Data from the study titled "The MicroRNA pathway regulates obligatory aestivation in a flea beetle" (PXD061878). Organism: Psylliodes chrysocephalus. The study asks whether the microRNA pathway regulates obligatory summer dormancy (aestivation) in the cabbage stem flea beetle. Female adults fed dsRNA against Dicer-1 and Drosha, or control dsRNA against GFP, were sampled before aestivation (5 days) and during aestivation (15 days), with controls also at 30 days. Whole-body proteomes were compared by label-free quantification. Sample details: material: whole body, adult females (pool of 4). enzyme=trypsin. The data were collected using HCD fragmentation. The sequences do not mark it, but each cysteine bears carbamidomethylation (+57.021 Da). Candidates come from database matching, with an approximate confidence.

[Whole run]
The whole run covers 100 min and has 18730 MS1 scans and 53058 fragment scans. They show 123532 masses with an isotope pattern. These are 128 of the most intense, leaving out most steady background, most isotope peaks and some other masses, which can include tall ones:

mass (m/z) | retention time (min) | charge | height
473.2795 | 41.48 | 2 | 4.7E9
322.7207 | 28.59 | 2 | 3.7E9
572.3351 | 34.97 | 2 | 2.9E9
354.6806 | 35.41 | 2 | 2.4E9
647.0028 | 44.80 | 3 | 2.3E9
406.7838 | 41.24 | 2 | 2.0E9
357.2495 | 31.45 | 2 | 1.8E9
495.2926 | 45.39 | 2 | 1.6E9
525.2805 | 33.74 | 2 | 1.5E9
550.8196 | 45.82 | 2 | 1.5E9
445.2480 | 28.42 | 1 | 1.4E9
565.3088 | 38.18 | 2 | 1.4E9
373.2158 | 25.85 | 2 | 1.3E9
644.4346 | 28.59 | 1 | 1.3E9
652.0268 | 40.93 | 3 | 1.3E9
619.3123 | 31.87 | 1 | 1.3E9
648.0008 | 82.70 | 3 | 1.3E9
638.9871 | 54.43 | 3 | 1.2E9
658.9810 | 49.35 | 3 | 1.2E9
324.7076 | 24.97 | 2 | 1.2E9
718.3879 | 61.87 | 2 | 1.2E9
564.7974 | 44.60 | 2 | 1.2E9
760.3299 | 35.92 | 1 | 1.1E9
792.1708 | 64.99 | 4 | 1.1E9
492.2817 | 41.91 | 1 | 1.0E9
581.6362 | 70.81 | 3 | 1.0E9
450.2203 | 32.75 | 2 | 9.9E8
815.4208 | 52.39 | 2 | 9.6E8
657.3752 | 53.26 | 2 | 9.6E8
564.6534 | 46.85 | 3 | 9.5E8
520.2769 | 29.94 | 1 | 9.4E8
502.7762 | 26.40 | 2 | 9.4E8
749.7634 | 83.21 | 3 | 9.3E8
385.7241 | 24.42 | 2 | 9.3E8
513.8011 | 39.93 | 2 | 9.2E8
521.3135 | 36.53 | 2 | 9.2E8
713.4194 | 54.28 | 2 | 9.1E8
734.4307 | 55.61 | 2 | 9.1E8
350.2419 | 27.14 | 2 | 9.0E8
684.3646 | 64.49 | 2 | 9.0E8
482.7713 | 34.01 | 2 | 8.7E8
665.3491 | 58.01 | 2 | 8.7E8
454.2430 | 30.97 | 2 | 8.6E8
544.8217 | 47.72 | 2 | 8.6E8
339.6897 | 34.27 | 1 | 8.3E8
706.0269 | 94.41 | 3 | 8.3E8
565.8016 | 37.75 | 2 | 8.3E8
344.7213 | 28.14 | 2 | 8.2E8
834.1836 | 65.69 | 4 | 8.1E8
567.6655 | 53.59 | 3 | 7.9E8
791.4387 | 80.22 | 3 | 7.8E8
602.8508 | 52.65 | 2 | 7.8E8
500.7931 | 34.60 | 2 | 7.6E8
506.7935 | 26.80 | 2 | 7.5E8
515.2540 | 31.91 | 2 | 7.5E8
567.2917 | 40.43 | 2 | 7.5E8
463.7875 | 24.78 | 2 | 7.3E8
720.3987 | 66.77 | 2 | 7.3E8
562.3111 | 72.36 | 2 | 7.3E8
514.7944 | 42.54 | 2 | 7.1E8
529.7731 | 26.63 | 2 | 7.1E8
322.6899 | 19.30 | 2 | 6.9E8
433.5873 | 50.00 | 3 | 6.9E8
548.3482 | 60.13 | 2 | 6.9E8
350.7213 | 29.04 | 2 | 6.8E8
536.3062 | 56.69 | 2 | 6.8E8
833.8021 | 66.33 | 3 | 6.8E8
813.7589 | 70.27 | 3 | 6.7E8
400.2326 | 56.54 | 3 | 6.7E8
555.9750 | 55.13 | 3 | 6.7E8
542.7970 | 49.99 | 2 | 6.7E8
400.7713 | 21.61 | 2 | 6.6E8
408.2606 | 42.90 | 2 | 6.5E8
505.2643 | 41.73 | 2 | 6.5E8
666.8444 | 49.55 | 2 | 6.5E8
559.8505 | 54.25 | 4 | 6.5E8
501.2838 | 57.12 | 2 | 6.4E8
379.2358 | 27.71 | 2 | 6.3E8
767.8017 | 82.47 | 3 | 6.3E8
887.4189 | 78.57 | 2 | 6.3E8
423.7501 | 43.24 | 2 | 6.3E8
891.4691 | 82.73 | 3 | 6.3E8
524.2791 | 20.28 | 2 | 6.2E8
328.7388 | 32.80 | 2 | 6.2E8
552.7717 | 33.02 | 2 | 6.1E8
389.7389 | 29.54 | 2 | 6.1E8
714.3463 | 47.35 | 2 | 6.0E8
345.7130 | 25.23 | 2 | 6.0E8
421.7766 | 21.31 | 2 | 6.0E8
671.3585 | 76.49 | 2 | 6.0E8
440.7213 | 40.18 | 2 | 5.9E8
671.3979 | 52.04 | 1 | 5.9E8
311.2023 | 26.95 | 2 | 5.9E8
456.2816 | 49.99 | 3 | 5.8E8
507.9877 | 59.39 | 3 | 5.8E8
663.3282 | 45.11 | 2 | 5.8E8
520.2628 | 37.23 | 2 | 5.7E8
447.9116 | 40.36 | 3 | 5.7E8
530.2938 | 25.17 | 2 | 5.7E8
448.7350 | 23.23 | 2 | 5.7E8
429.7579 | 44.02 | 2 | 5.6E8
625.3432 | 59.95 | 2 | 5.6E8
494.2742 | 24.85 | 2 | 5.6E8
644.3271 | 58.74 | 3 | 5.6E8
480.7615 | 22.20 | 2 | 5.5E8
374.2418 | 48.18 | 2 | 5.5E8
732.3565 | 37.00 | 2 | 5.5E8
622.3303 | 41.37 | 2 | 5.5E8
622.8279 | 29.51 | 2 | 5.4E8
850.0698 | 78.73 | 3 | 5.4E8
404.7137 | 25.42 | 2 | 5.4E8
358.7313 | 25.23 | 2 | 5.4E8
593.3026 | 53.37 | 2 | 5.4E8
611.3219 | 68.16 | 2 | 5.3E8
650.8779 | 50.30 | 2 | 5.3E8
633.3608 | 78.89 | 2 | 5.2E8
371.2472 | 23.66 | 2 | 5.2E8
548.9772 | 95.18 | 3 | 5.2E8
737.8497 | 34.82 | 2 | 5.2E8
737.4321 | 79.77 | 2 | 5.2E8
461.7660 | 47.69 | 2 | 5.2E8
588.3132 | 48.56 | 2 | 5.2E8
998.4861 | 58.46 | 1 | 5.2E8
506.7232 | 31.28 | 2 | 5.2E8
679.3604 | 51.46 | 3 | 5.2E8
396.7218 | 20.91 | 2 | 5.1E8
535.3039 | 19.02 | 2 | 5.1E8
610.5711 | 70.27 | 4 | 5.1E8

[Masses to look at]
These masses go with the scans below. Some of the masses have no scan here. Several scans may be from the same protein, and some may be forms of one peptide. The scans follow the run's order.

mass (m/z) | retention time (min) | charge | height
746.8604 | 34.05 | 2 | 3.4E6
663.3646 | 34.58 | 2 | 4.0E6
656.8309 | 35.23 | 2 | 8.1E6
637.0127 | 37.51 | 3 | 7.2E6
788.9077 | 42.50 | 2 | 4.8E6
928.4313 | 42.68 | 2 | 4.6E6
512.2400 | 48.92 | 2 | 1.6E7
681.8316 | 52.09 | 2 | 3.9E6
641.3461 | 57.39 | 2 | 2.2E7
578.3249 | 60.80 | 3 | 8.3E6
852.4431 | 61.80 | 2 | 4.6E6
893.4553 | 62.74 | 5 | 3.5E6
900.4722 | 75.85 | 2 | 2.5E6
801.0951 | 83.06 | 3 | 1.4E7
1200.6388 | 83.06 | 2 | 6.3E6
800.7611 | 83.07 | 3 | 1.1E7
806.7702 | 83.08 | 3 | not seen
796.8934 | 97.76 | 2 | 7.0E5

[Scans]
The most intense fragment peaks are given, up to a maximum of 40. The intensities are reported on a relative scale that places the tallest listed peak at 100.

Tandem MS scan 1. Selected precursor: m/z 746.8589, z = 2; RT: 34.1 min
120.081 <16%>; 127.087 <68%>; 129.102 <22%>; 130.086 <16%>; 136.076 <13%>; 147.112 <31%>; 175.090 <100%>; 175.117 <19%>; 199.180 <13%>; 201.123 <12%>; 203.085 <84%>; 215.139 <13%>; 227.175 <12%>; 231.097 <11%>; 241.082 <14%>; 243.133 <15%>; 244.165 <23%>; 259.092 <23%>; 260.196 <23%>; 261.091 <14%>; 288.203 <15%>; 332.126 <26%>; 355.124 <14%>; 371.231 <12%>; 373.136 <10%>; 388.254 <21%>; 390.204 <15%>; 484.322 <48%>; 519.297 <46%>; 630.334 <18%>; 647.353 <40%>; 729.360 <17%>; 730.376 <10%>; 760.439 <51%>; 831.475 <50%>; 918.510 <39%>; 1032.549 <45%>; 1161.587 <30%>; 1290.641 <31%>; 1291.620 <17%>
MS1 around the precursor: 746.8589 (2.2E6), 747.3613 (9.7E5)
Peak identities:
- 147.112: y1 +K
- 260.196: y2 +I
- 388.254: y3 +Q
- 519.297: y4 +M
- 647.353: y5 +Q
- 760.439: y6 +L
- 831.475: y7 +A
- 918.510: y8 +S
- 1032.549: y9 +N
- 1161.587: y10 +E
- 1290.641: y11 +E
- 203.085: b2 +AM
- 332.126: b3 +E
- 129.102: y1-18
- 130.086: y1-17
- 371.231: y3-17
- 630.334: y5-17
- 175.090: a2
- 231.097: internal-EE-28
- 241.082: internal-EE-18
- 259.092: internal-EE
- 261.091: internal-ME
- 355.124: internal-EEN-18
- 373.136: internal-EEN
Sequence: AMEENSALQMQIK - 0.99

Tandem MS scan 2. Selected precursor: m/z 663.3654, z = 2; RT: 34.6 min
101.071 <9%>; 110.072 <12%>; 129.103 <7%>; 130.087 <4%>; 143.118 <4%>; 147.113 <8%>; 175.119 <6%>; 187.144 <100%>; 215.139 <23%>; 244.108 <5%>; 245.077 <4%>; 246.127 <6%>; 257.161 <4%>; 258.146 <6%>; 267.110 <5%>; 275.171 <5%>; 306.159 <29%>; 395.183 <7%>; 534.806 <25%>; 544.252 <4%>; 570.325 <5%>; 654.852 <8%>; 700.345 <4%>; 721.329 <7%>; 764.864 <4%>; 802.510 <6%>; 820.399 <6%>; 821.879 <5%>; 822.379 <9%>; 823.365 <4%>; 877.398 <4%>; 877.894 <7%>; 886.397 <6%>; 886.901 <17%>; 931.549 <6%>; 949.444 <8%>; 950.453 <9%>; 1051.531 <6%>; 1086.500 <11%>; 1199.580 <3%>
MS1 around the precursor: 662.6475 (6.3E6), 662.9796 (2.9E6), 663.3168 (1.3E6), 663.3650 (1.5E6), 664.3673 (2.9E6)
Peak identities: nothing assigned
Sequence: no reliable match
Some peaks fit a peptide that may have been co-isolated: TLEDEAQLHEVTQADMR/3 at m/z 662.65, with y1 175.119, b2 215.139, y2 306.159, y6 721.329, y7 820.399, y8 949.444, y9 1086.500, y10 1199.580

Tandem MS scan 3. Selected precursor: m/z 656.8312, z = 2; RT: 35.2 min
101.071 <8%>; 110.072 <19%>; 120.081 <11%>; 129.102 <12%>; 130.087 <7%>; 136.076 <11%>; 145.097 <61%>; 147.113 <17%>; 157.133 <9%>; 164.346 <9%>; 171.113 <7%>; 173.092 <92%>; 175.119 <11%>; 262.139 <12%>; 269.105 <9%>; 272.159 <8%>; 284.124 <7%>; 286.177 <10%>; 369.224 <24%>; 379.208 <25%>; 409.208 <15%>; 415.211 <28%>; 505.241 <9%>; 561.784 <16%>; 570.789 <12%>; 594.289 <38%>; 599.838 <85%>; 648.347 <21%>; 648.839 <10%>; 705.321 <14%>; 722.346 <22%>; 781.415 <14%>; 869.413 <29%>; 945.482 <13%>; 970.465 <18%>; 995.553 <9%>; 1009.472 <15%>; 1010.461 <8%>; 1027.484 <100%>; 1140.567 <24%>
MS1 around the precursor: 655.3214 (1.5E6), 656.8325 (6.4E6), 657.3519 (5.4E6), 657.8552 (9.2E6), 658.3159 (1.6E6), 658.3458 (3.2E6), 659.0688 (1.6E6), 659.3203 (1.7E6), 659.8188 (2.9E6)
Peak identities:
- 147.113: y1 +K
- 262.139: y2 +D
- 409.208: y3 +F
- 594.289: y5 +GQ
- 722.346: y6 +Q
- 869.413: y7 +F
- 970.465: y8 +T
- 1027.484: y9 +G
- 1140.567: y10 +I
- 570.789: y10(2+)
- 173.092: b2 +TA
- 286.177: b3 +I
- 129.102: y1-18
- 130.087: y1-17
- 705.321: y6-17
- 1009.472: y9-18
- 1010.461: y9-17
- 505.241: y9-18(2+)
- 561.784: y10-18(2+)
- 145.097: a2
- 171.113: internal-IG
- 272.159: internal-IGT
- 101.071: immonium Q
- 120.081: immonium F
Sequence: TAIGTFQGQFDK - 0.99

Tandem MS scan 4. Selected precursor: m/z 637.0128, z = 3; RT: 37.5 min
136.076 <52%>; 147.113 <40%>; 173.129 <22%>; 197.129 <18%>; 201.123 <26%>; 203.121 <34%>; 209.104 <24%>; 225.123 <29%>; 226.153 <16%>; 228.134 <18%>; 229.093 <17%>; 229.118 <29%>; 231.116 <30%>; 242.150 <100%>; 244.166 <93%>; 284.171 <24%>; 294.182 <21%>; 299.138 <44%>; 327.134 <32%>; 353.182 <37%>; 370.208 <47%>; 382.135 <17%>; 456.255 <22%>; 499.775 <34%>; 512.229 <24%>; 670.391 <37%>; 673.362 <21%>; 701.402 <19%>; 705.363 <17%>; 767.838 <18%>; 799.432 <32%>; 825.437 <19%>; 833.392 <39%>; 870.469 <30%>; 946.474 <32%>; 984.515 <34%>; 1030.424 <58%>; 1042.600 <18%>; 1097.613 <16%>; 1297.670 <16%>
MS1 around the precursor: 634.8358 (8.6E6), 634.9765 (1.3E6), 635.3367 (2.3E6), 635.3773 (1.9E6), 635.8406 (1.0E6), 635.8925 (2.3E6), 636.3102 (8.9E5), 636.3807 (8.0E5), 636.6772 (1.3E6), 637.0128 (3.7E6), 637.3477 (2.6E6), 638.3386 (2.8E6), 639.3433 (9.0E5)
Peak identities:
- 147.113: y1 +K
- 284.171: y2 +H
- 456.255: y4 +TA
- 670.391: y6 +TL
- 799.432: y7 +E
- 870.469: y8 +A
- 984.515: y9 +N
- 1297.670: y12 +AEL
- 242.150: b2 +IQ
- 370.208: b3 +Q
- 825.437: y15-17(2+)
- 225.123: b2-17
- 353.182: b3-17
Sequence: IQQLQAELNAETLTAHK isolated at M+1 - 0.99

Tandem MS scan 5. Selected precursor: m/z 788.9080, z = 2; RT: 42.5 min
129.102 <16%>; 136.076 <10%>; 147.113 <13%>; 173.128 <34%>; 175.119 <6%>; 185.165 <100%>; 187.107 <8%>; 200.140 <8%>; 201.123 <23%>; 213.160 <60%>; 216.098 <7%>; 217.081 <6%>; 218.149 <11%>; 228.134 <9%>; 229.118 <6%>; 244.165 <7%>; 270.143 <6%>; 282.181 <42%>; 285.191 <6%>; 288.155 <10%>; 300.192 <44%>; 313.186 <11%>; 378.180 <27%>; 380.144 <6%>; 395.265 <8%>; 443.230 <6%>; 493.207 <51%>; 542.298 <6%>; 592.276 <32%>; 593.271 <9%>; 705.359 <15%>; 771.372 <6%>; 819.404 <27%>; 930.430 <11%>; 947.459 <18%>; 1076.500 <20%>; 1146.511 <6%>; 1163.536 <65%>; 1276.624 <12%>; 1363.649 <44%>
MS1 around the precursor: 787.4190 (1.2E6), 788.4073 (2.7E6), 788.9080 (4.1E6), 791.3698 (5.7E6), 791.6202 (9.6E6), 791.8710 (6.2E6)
Peak identities:
- 147.113: y1 +K
- 218.149: y2 +A
- 378.180: y3 +C
- 493.207: y4 +D
- 592.276: y5 +V
- 705.359: y6 +L
- 819.404: y7 +N
- 947.459: y8 +Q
- 1076.500: y9 +E
- 1163.536: y10 +S
- 1276.624: y11 +L
- 1363.649: y12 +S
- 213.160: b2 +LV
- 300.192: b3 +S
- 129.102: y1-18
- 200.140: y2-18
- 201.123: y2-17
- 930.430: y8-17
- 1146.511: y10-17
- 282.181: b3-18
- 395.265: b4-18
- 185.165: a2
- 187.107: internal-VS
- 217.081: internal-SE
- 228.134: internal-NL
- 270.143: internal-SLS-18
- 288.155: internal-SLS
Sequence: LVSLSEQNLVDCAK isolated at M+1 - 0.99

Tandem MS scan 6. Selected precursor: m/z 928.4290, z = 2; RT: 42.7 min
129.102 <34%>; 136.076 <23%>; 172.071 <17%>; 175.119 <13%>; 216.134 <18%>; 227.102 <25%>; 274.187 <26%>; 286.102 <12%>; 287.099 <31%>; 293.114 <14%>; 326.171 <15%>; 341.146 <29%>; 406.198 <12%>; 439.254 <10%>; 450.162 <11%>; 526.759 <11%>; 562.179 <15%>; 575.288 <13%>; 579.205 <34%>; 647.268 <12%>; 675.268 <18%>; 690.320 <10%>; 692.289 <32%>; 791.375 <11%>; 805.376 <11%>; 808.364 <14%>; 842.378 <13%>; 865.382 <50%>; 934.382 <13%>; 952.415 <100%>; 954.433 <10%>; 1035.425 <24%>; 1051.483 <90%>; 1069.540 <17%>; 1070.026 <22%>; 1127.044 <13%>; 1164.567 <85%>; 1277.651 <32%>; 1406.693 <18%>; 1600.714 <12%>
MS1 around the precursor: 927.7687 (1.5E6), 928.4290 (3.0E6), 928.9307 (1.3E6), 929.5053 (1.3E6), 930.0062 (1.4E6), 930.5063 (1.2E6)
Peak identities:
- 175.119: y1 +R
- 808.364: y7
- 865.382: y8 +G
- 952.415: y9 +S
- 1051.483: y10 +V
- 1164.567: y11 +I
- 1277.651: y12 +I
- 1406.693: y13 +E
- 172.071: b2 +NG
- 287.099: b3 +D
- 450.162: b4 +Y
- 579.205: b5 +E
- 692.289: b6 +I
- 805.376: b7 +I
- 562.179: b5-17
- 675.268: b6-17
- 293.114: internal-YE
- 406.198: internal-YEI
- 136.076: immonium Y
Sequence: NGDYEIIVSGGQESMTR - 0.99

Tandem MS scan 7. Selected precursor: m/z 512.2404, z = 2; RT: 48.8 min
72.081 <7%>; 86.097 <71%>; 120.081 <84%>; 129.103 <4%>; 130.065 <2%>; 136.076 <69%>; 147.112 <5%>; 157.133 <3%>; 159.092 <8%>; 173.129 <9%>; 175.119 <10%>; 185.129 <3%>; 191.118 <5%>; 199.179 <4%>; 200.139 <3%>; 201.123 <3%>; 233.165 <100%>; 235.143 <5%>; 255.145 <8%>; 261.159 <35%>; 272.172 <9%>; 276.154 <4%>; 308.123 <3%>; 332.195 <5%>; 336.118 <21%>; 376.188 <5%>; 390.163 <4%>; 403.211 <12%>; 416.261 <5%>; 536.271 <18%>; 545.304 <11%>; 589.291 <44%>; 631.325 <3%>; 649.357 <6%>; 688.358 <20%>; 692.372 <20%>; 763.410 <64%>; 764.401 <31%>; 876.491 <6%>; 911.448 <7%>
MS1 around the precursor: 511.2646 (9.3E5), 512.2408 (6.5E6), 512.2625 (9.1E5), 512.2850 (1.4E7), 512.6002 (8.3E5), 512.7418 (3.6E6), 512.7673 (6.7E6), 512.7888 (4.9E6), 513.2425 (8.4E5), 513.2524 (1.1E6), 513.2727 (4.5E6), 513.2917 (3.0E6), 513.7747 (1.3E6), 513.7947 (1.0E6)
Peak identities:
- 175.119: y1 +R
- 272.172: y2 +P
- 403.211: y3 +M
- 589.291: y4 +W
- 688.358: y5 +V
- 336.118: b3 +DGY
- 255.145: y2-17
- 308.123: a3
- 72.081: immonium V
- 136.076: immonium Y
- 159.092: immonium W
Sequence: DGYVWMPR - 0.99

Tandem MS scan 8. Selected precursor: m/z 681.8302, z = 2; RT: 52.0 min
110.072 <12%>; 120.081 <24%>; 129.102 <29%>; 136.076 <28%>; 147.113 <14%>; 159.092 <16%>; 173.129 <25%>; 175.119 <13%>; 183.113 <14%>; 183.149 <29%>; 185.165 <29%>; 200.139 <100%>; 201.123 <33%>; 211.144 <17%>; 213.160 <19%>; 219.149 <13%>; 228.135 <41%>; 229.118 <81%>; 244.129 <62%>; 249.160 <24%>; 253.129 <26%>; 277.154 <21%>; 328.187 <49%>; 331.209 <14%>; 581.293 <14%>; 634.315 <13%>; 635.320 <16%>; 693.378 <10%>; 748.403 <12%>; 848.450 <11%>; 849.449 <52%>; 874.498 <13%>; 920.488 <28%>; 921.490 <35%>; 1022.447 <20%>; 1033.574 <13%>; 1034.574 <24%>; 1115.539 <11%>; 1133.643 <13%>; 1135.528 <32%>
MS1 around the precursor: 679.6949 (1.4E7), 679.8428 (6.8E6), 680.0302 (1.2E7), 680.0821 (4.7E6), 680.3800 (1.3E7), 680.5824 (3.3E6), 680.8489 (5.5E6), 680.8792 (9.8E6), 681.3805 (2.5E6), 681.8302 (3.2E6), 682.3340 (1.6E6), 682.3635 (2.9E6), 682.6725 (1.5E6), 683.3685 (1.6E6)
Peak identities:
- 147.113: y1 +K
- 1022.447: y9
- 1135.528: y10 +I
- 228.135: b2 +NI
- 129.102: y1-18
- 244.129: y2-17
- 200.139: a2
Sequence: NIIDDTEGMLNK - 0.90

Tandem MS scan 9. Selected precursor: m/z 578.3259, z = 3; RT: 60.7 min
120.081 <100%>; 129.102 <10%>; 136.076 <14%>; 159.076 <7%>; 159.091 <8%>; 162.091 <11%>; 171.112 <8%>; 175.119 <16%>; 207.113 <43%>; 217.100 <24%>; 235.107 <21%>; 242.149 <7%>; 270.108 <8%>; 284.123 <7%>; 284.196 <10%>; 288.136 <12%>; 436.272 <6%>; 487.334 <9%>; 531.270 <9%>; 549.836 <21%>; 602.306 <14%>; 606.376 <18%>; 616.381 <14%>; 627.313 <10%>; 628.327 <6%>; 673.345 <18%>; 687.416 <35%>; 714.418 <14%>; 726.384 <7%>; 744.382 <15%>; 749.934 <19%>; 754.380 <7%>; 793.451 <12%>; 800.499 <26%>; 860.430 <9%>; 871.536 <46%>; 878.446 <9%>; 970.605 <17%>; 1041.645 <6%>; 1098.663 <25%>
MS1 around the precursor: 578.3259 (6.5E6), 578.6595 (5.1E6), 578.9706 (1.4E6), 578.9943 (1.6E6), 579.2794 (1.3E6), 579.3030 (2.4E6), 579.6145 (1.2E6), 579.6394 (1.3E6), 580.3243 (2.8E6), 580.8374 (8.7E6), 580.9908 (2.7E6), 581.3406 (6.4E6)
Peak identities:
- 175.119: y1 +R
- 487.334: y4 +AIK
- 616.381: y5 +E
- 687.416: y6 +A
- 800.499: y7 +I
- 871.536: y8 +A
- 436.272: y8(2+)
- 970.605: y9 +V
- 1041.645: y10 +A
- 1098.663: y11 +G
- 549.836: y11(2+)
- 606.376: y12(2+) +L
- 714.418: y14(2+) +SE
- 749.934: y15(2+) +A
- 793.451: y16(2+) +S
- 235.107: b2 +FS
- 217.100: b2-18
- 288.136: b3-18
- 207.113: a2
- 159.076: internal-SA
- 171.112: internal-LG
- 242.149: internal-LGA
- 284.196: internal-VAI
- 120.081: immonium F
Sequence: FSASELGAVAIAEAIKR - 0.99

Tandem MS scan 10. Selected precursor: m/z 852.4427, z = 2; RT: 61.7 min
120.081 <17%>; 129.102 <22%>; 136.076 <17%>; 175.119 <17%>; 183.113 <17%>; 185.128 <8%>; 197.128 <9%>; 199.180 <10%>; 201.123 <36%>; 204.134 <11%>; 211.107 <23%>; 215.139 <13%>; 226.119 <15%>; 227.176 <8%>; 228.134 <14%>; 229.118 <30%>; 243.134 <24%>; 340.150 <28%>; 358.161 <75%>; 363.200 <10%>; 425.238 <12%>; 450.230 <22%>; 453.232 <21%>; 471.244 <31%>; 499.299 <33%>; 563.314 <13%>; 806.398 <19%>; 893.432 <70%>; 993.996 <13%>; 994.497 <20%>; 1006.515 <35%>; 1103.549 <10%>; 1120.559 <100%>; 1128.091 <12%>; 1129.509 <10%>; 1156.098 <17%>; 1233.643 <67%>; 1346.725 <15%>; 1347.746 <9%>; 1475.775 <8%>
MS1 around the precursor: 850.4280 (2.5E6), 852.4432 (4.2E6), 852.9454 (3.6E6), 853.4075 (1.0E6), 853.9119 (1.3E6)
Peak identities:
- 175.119: y1 +R
- 363.200: y3 +ST
- 450.230: y4 +S
- 563.314: y5 +L
- 806.398: y7 +NE
- 893.432: y8 +S
- 1006.515: y9 +L
- 1120.559: y10 +N
- 1233.643: y11 +L
- 1346.725: y12 +I
- 1475.775: y13 +E
- 229.118: b2 +EV
- 358.161: b3 +E
- 471.244: b4 +I
- 211.107: b2-18
- 340.150: b3-18
- 453.232: b4-18
- 201.123: a2
- 199.180: internal-IL-28
- 215.139: internal-EI-28
- 227.176: internal-IL
- 228.134: internal-LN
- 243.134: internal-EI
Sequence: EVEILNLSNELSSTR - 0.99

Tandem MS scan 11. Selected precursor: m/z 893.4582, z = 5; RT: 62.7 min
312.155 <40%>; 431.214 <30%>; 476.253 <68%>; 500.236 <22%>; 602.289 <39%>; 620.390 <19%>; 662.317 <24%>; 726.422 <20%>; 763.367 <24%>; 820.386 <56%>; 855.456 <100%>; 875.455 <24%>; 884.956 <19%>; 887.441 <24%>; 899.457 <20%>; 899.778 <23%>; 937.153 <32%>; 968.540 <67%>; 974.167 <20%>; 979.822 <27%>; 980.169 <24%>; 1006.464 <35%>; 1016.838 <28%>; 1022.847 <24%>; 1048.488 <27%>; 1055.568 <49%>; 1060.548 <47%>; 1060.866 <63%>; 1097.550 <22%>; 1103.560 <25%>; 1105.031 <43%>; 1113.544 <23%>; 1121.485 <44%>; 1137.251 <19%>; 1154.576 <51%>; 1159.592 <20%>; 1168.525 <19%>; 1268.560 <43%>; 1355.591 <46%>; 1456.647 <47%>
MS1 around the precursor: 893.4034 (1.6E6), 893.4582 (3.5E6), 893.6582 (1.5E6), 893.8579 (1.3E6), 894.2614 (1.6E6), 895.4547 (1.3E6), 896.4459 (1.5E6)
Peak identities:
- 875.455: y8
- 1113.544: y19(2+)
- 899.457: y23(3+)
- 937.153: y24(3+) +L
- 979.822: y25(3+) +Q
- 1060.548: y27(3+) +NQ
- 726.422: b6
- 855.456: b7 +E
- 968.540: b8 +L
- 1055.568: b9 +S
- 1105.031: y19-17(2+)
- 476.253: b8-17(2+)
Sequence: LRLDIDELSTQNQQLQQTIAEKDHQYQHTLIQMGGLEK - 0.90
Probably co-isolated: DTITSFDWGTGEPTMK/2 at m/z 893.40, with b4 431.214, y6 662.317, y7 763.367, y8 820.386, y9 1006.464, y10 1121.485, y11 1268.560, y12 1355.591, y13 1456.647

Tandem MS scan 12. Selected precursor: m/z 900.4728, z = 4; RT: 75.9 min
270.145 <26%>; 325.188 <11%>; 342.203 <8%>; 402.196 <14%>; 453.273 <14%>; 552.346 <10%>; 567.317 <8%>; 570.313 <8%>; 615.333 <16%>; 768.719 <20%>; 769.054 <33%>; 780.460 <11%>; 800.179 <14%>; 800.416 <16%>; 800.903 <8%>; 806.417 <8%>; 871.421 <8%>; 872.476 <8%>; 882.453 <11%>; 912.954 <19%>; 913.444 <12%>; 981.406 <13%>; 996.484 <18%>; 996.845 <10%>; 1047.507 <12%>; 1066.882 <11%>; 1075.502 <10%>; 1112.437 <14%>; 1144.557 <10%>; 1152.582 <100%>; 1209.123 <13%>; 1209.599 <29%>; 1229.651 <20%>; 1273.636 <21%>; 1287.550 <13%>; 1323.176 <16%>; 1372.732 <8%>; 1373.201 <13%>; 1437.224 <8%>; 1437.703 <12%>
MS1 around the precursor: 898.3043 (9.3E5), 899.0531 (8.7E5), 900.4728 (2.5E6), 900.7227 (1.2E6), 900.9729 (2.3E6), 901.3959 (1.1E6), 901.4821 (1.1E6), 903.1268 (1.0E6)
Peak identities:
- 1229.651: y10
- 615.333: y10(2+)
- 1047.507: y17(2+)
- 1152.582: y19(2+) +PI
- 768.719: y19(3+)
- 1209.123: y20(2+) +I
- 806.417: y20(3+)
- 1273.636: y21(2+) +E
- 1323.176: y22(2+) +V
- 882.453: y22(3+)
- 1372.732: y23(2+) +V
- 1437.224: y24(2+) +E
- 402.196: b4
- 270.145: b3-18
- 325.188: internal-NPI
- 342.203: internal-LEV
- 453.273: internal-PILE
- 769.054: y19(3+) iso1
Sequence: STVNPILEVVEIPIANHFEEHPPKDDFELLR isolated at M+1 - 0.90

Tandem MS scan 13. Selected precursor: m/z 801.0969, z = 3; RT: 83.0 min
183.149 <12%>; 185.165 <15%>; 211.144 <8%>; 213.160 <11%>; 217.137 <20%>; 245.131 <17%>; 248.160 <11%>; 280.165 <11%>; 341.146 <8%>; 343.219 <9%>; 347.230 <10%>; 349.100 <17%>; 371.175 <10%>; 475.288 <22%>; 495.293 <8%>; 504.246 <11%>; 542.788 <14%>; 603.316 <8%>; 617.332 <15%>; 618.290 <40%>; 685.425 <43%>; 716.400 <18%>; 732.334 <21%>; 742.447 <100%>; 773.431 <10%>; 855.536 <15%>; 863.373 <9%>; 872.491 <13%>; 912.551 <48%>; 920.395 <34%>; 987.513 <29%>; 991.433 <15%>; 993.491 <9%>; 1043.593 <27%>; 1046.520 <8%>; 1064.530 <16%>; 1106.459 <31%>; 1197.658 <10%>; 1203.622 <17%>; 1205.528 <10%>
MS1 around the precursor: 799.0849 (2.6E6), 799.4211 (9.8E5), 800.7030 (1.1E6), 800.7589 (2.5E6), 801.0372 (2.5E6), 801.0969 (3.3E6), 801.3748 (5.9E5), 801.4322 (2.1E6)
Peak identities:
- 248.160: y2 +TK
- 347.230: y3 +V
- 475.288: y5 +GA
- 685.425: y7 +PI
- 343.219: y7(2+)
- 742.447: y8 +G
- 855.536: y9 +I
- 912.551: y10 +G
- 1043.593: y11 +M
- 1203.622: y12 +C
- 213.160: b2 +IV
- 617.332: b6
- 716.400: b7 +V
- 773.431: b8 +G
- 872.491: b9 +V
- 987.513: b10 +D
- 1197.658: b12 +PL
- 185.165: a2
- 183.149: internal-PL-28
- 211.144: internal-PL
- 349.100: internal-CMG
- 371.175: internal-PLC
Sequence: IVGFAEVGVDPLCMGIGPIGAVTK isolated at M+1 - 0.99

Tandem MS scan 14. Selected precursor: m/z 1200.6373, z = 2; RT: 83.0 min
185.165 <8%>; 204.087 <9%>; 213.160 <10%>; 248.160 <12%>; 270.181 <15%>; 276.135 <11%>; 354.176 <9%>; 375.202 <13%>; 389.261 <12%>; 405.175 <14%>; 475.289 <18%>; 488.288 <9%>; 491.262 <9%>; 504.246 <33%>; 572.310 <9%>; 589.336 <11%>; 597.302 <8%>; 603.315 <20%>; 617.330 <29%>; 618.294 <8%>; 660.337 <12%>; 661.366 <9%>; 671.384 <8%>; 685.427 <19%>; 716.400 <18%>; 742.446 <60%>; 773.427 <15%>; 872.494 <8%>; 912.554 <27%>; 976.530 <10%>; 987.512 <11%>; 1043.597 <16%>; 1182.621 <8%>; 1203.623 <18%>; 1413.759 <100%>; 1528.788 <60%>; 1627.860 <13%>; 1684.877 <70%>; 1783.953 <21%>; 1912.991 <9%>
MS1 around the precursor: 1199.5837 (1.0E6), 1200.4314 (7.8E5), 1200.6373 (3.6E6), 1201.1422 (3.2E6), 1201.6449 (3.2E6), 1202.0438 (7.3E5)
Peak identities:
- 248.160: y2 +TK
- 475.289: y5 +GAV
- 685.427: y7 +PI
- 742.446: y8 +G
- 912.554: y10 +GI
- 1043.597: y11 +M
- 1203.623: y12 +C
- 1413.759: y14 +PL
- 1528.788: y15 +D
- 1627.860: y16 +V
- 1684.877: y17 +G
- 1783.953: y18 +V
- 1912.991: y19 +E
- 213.160: b2 +IV
- 270.181: b3 +G
- 488.288: b5 +FA
- 617.330: b6 +E
- 716.400: b7 +V
- 773.427: b8 +G
- 872.494: b9 +V
- 987.512: b10 +D
- 185.165: a2
- 589.336: a6
- 276.135: internal-GFA
- 375.202: internal-VGFA
- 405.175: internal-GFAE
Sequence: IVGFAEVGVDPLCMGIGPIGAVTK - 0.99

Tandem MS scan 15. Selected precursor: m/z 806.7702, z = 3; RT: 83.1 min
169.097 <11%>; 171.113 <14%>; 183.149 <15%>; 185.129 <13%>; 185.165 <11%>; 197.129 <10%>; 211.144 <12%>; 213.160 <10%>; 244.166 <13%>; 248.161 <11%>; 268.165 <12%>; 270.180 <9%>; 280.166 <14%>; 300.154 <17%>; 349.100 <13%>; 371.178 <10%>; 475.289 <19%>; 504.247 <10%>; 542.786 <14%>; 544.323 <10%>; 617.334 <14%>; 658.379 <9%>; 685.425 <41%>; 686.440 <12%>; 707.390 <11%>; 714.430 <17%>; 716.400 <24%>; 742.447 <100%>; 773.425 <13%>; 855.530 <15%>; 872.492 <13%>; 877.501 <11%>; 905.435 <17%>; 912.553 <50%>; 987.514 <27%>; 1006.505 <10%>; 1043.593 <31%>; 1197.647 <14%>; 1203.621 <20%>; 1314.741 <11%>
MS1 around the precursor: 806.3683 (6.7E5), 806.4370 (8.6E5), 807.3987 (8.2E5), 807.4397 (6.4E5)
Peak identities:
- 248.161: y2 +TK
- 475.289: y5 +GAV
- 685.425: y7 +PI
- 742.447: y8 +G
- 855.530: y9 +I
- 912.553: y10 +G
- 1043.593: y11 +M
- 1203.621: y12 +C
- 213.160: b2 +IV
- 270.180: b3 +G
- 617.334: b6 +FAE
- 716.400: b7 +V
- 773.425: b8 +G
- 872.492: b9 +V
- 987.514: b10 +D
- 185.165: a2
- 171.113: internal-GI
- 183.149: internal-PI-28
- 211.144: internal-PI
- 268.165: internal-IGP
- 300.154: internal-AEV
- 349.100: internal-CMG
Sequence: IVGFAEVGVDP(ox)LCMGIGPIGAVTK isolated at M+2 - 0.75 / IVGFAEVGVDPLCM(ox)GIGPIGAVTK isolated at M+2 - 0.15

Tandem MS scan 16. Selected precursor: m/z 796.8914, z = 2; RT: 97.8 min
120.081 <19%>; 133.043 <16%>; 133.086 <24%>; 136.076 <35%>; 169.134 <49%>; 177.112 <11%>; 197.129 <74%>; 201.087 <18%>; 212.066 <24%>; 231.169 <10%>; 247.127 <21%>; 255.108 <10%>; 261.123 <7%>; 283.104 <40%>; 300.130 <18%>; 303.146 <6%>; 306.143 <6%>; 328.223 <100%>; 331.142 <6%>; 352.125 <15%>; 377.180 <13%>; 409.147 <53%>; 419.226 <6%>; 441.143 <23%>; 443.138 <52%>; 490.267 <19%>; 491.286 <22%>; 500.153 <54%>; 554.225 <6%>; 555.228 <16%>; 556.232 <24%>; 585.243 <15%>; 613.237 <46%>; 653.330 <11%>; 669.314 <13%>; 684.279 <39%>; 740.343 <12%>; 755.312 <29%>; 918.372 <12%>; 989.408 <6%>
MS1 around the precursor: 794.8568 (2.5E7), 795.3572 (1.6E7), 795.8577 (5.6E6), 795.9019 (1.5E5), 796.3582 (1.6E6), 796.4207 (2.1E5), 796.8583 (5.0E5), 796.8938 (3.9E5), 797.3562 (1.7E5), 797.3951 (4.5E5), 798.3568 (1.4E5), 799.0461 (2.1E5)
Peak identities:
- 231.169: y2 +VL
- 328.223: y3 +P
- 491.286: y4 +Y
- 212.066: b2 +N(-nh3)N
- 283.104: b3 +A
- 443.138: b4 +C
- 500.153: b5 +G
- 613.237: b6 +I
- 684.279: b7 +A
- 755.312: b8 +A
- 918.372: b9 +Y
- 989.408: b10 +A
- 255.108: a3
- 585.243: a6
- 169.134: internal-PV-28
- 197.129: internal-PV
- 261.123: internal-YP
- 306.143: internal-AAY
- 331.142: internal-CGI
- 377.180: internal-AAYA
- 419.226: internal-IAAY
- 133.043: immonium C(cam)
- 136.076: immonium Y
Sequence: N(-nh3)NACGIAAYALYPVL - 0.35 / NN(-nh3)ACGIAAYALYPVL - 0.35

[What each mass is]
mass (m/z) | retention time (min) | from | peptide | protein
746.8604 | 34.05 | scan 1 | AMEENSALQMQIK | Uncharacterized protein (A0A9P0D387)
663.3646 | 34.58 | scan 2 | unknown | -
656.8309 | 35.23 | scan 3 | TAIGTFQGQFDK | Acetyl-CoA acetyltransferase (A0A9P0D4J6)
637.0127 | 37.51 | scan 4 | IQQLQAELNAETLTAHK isolated at M+1 | Uncharacterized protein (A0A9P0D387)
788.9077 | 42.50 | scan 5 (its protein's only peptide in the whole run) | LVSLSEQNLVDCAK isolated at M+1 | Uncharacterized protein (A0A9P0CE15) (rests on one peptide)
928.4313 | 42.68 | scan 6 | NGDYEIIVSGGQESMTR | Acetyl-CoA acetyltransferase (A0A9P0D4J6)
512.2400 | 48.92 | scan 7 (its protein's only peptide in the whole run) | DGYVWMPR | Uncharacterized protein (A0A9P0CE15) (rests on one peptide)
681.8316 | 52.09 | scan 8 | NIIDDTEGMLNK | Uncharacterized protein (A0A9P0D387)
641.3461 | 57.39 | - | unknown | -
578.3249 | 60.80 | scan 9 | FSASELGAVAIAEAIKR | Acetyl-CoA acetyltransferase (A0A9P0D4J6)
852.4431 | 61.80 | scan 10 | EVEILNLSNELSSTR | Uncharacterized protein (A0A9P0D387)
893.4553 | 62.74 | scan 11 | LRLDIDELSTQNQQLQQTIAEKDHQYQHTLIQMGGLEK | Uncharacterized protein (A0A9P0D387)
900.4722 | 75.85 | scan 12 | STVNPILEVVEIPIANHFEEHPPKDDFELLR isolated at M+1 | Uncharacterized protein (A0A9P0D387)
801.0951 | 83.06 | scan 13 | IVGFAEVGVDPLCMGIGPIGAVTK isolated at M+1 | Acetyl-CoA acetyltransferase (A0A9P0D4J6)
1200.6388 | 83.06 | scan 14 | IVGFAEVGVDPLCMGIGPIGAVTK | Acetyl-CoA acetyltransferase (A0A9P0D4J6)
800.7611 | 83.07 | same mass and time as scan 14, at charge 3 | IVGFAEVGVDPLCMGIGPIGAVTK | Acetyl-CoA acetyltransferase (A0A9P0D4J6)
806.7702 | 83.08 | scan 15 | IVGFAEVGVDP(ox)LCMGIGPIGAVTK isolated at M+2 (site uncertain) | Acetyl-CoA acetyltransferase (A0A9P0D4J6)
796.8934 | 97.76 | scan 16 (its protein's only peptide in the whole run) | N(-nh3)NACGIAAYALYPVL (only a guess) | Uncharacterized protein (A0A9P0CE15), if the peptide is right (rests on one peptide)

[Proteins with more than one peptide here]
- Scans 1, 4, 8, 10, 11 and 12: 6 peptides of Uncharacterized protein (PSYICH_LOCUS11264, A0A9P0D387). These scans cover residues 135-165, 394-423, 442-479, 570-584 and 714-725 of its 898 residues.
- Scans 3, 6, 9, 13, 14 and 15: 4 peptides of Acetyl-CoA acetyltransferase (PSYICH_LOCUS11984, A0A9P0D4J6). These scans cover residues 12-40, 104-120 and 272-295 of its 388 residues.
- Scans 5 and 7: 2 peptides of Uncharacterized protein (PSYICH_LOCUS1904, A0A9P0CE15). These scans cover residues 159-172 and 306-313 of its 330 residues. Scan 16 may belong here too.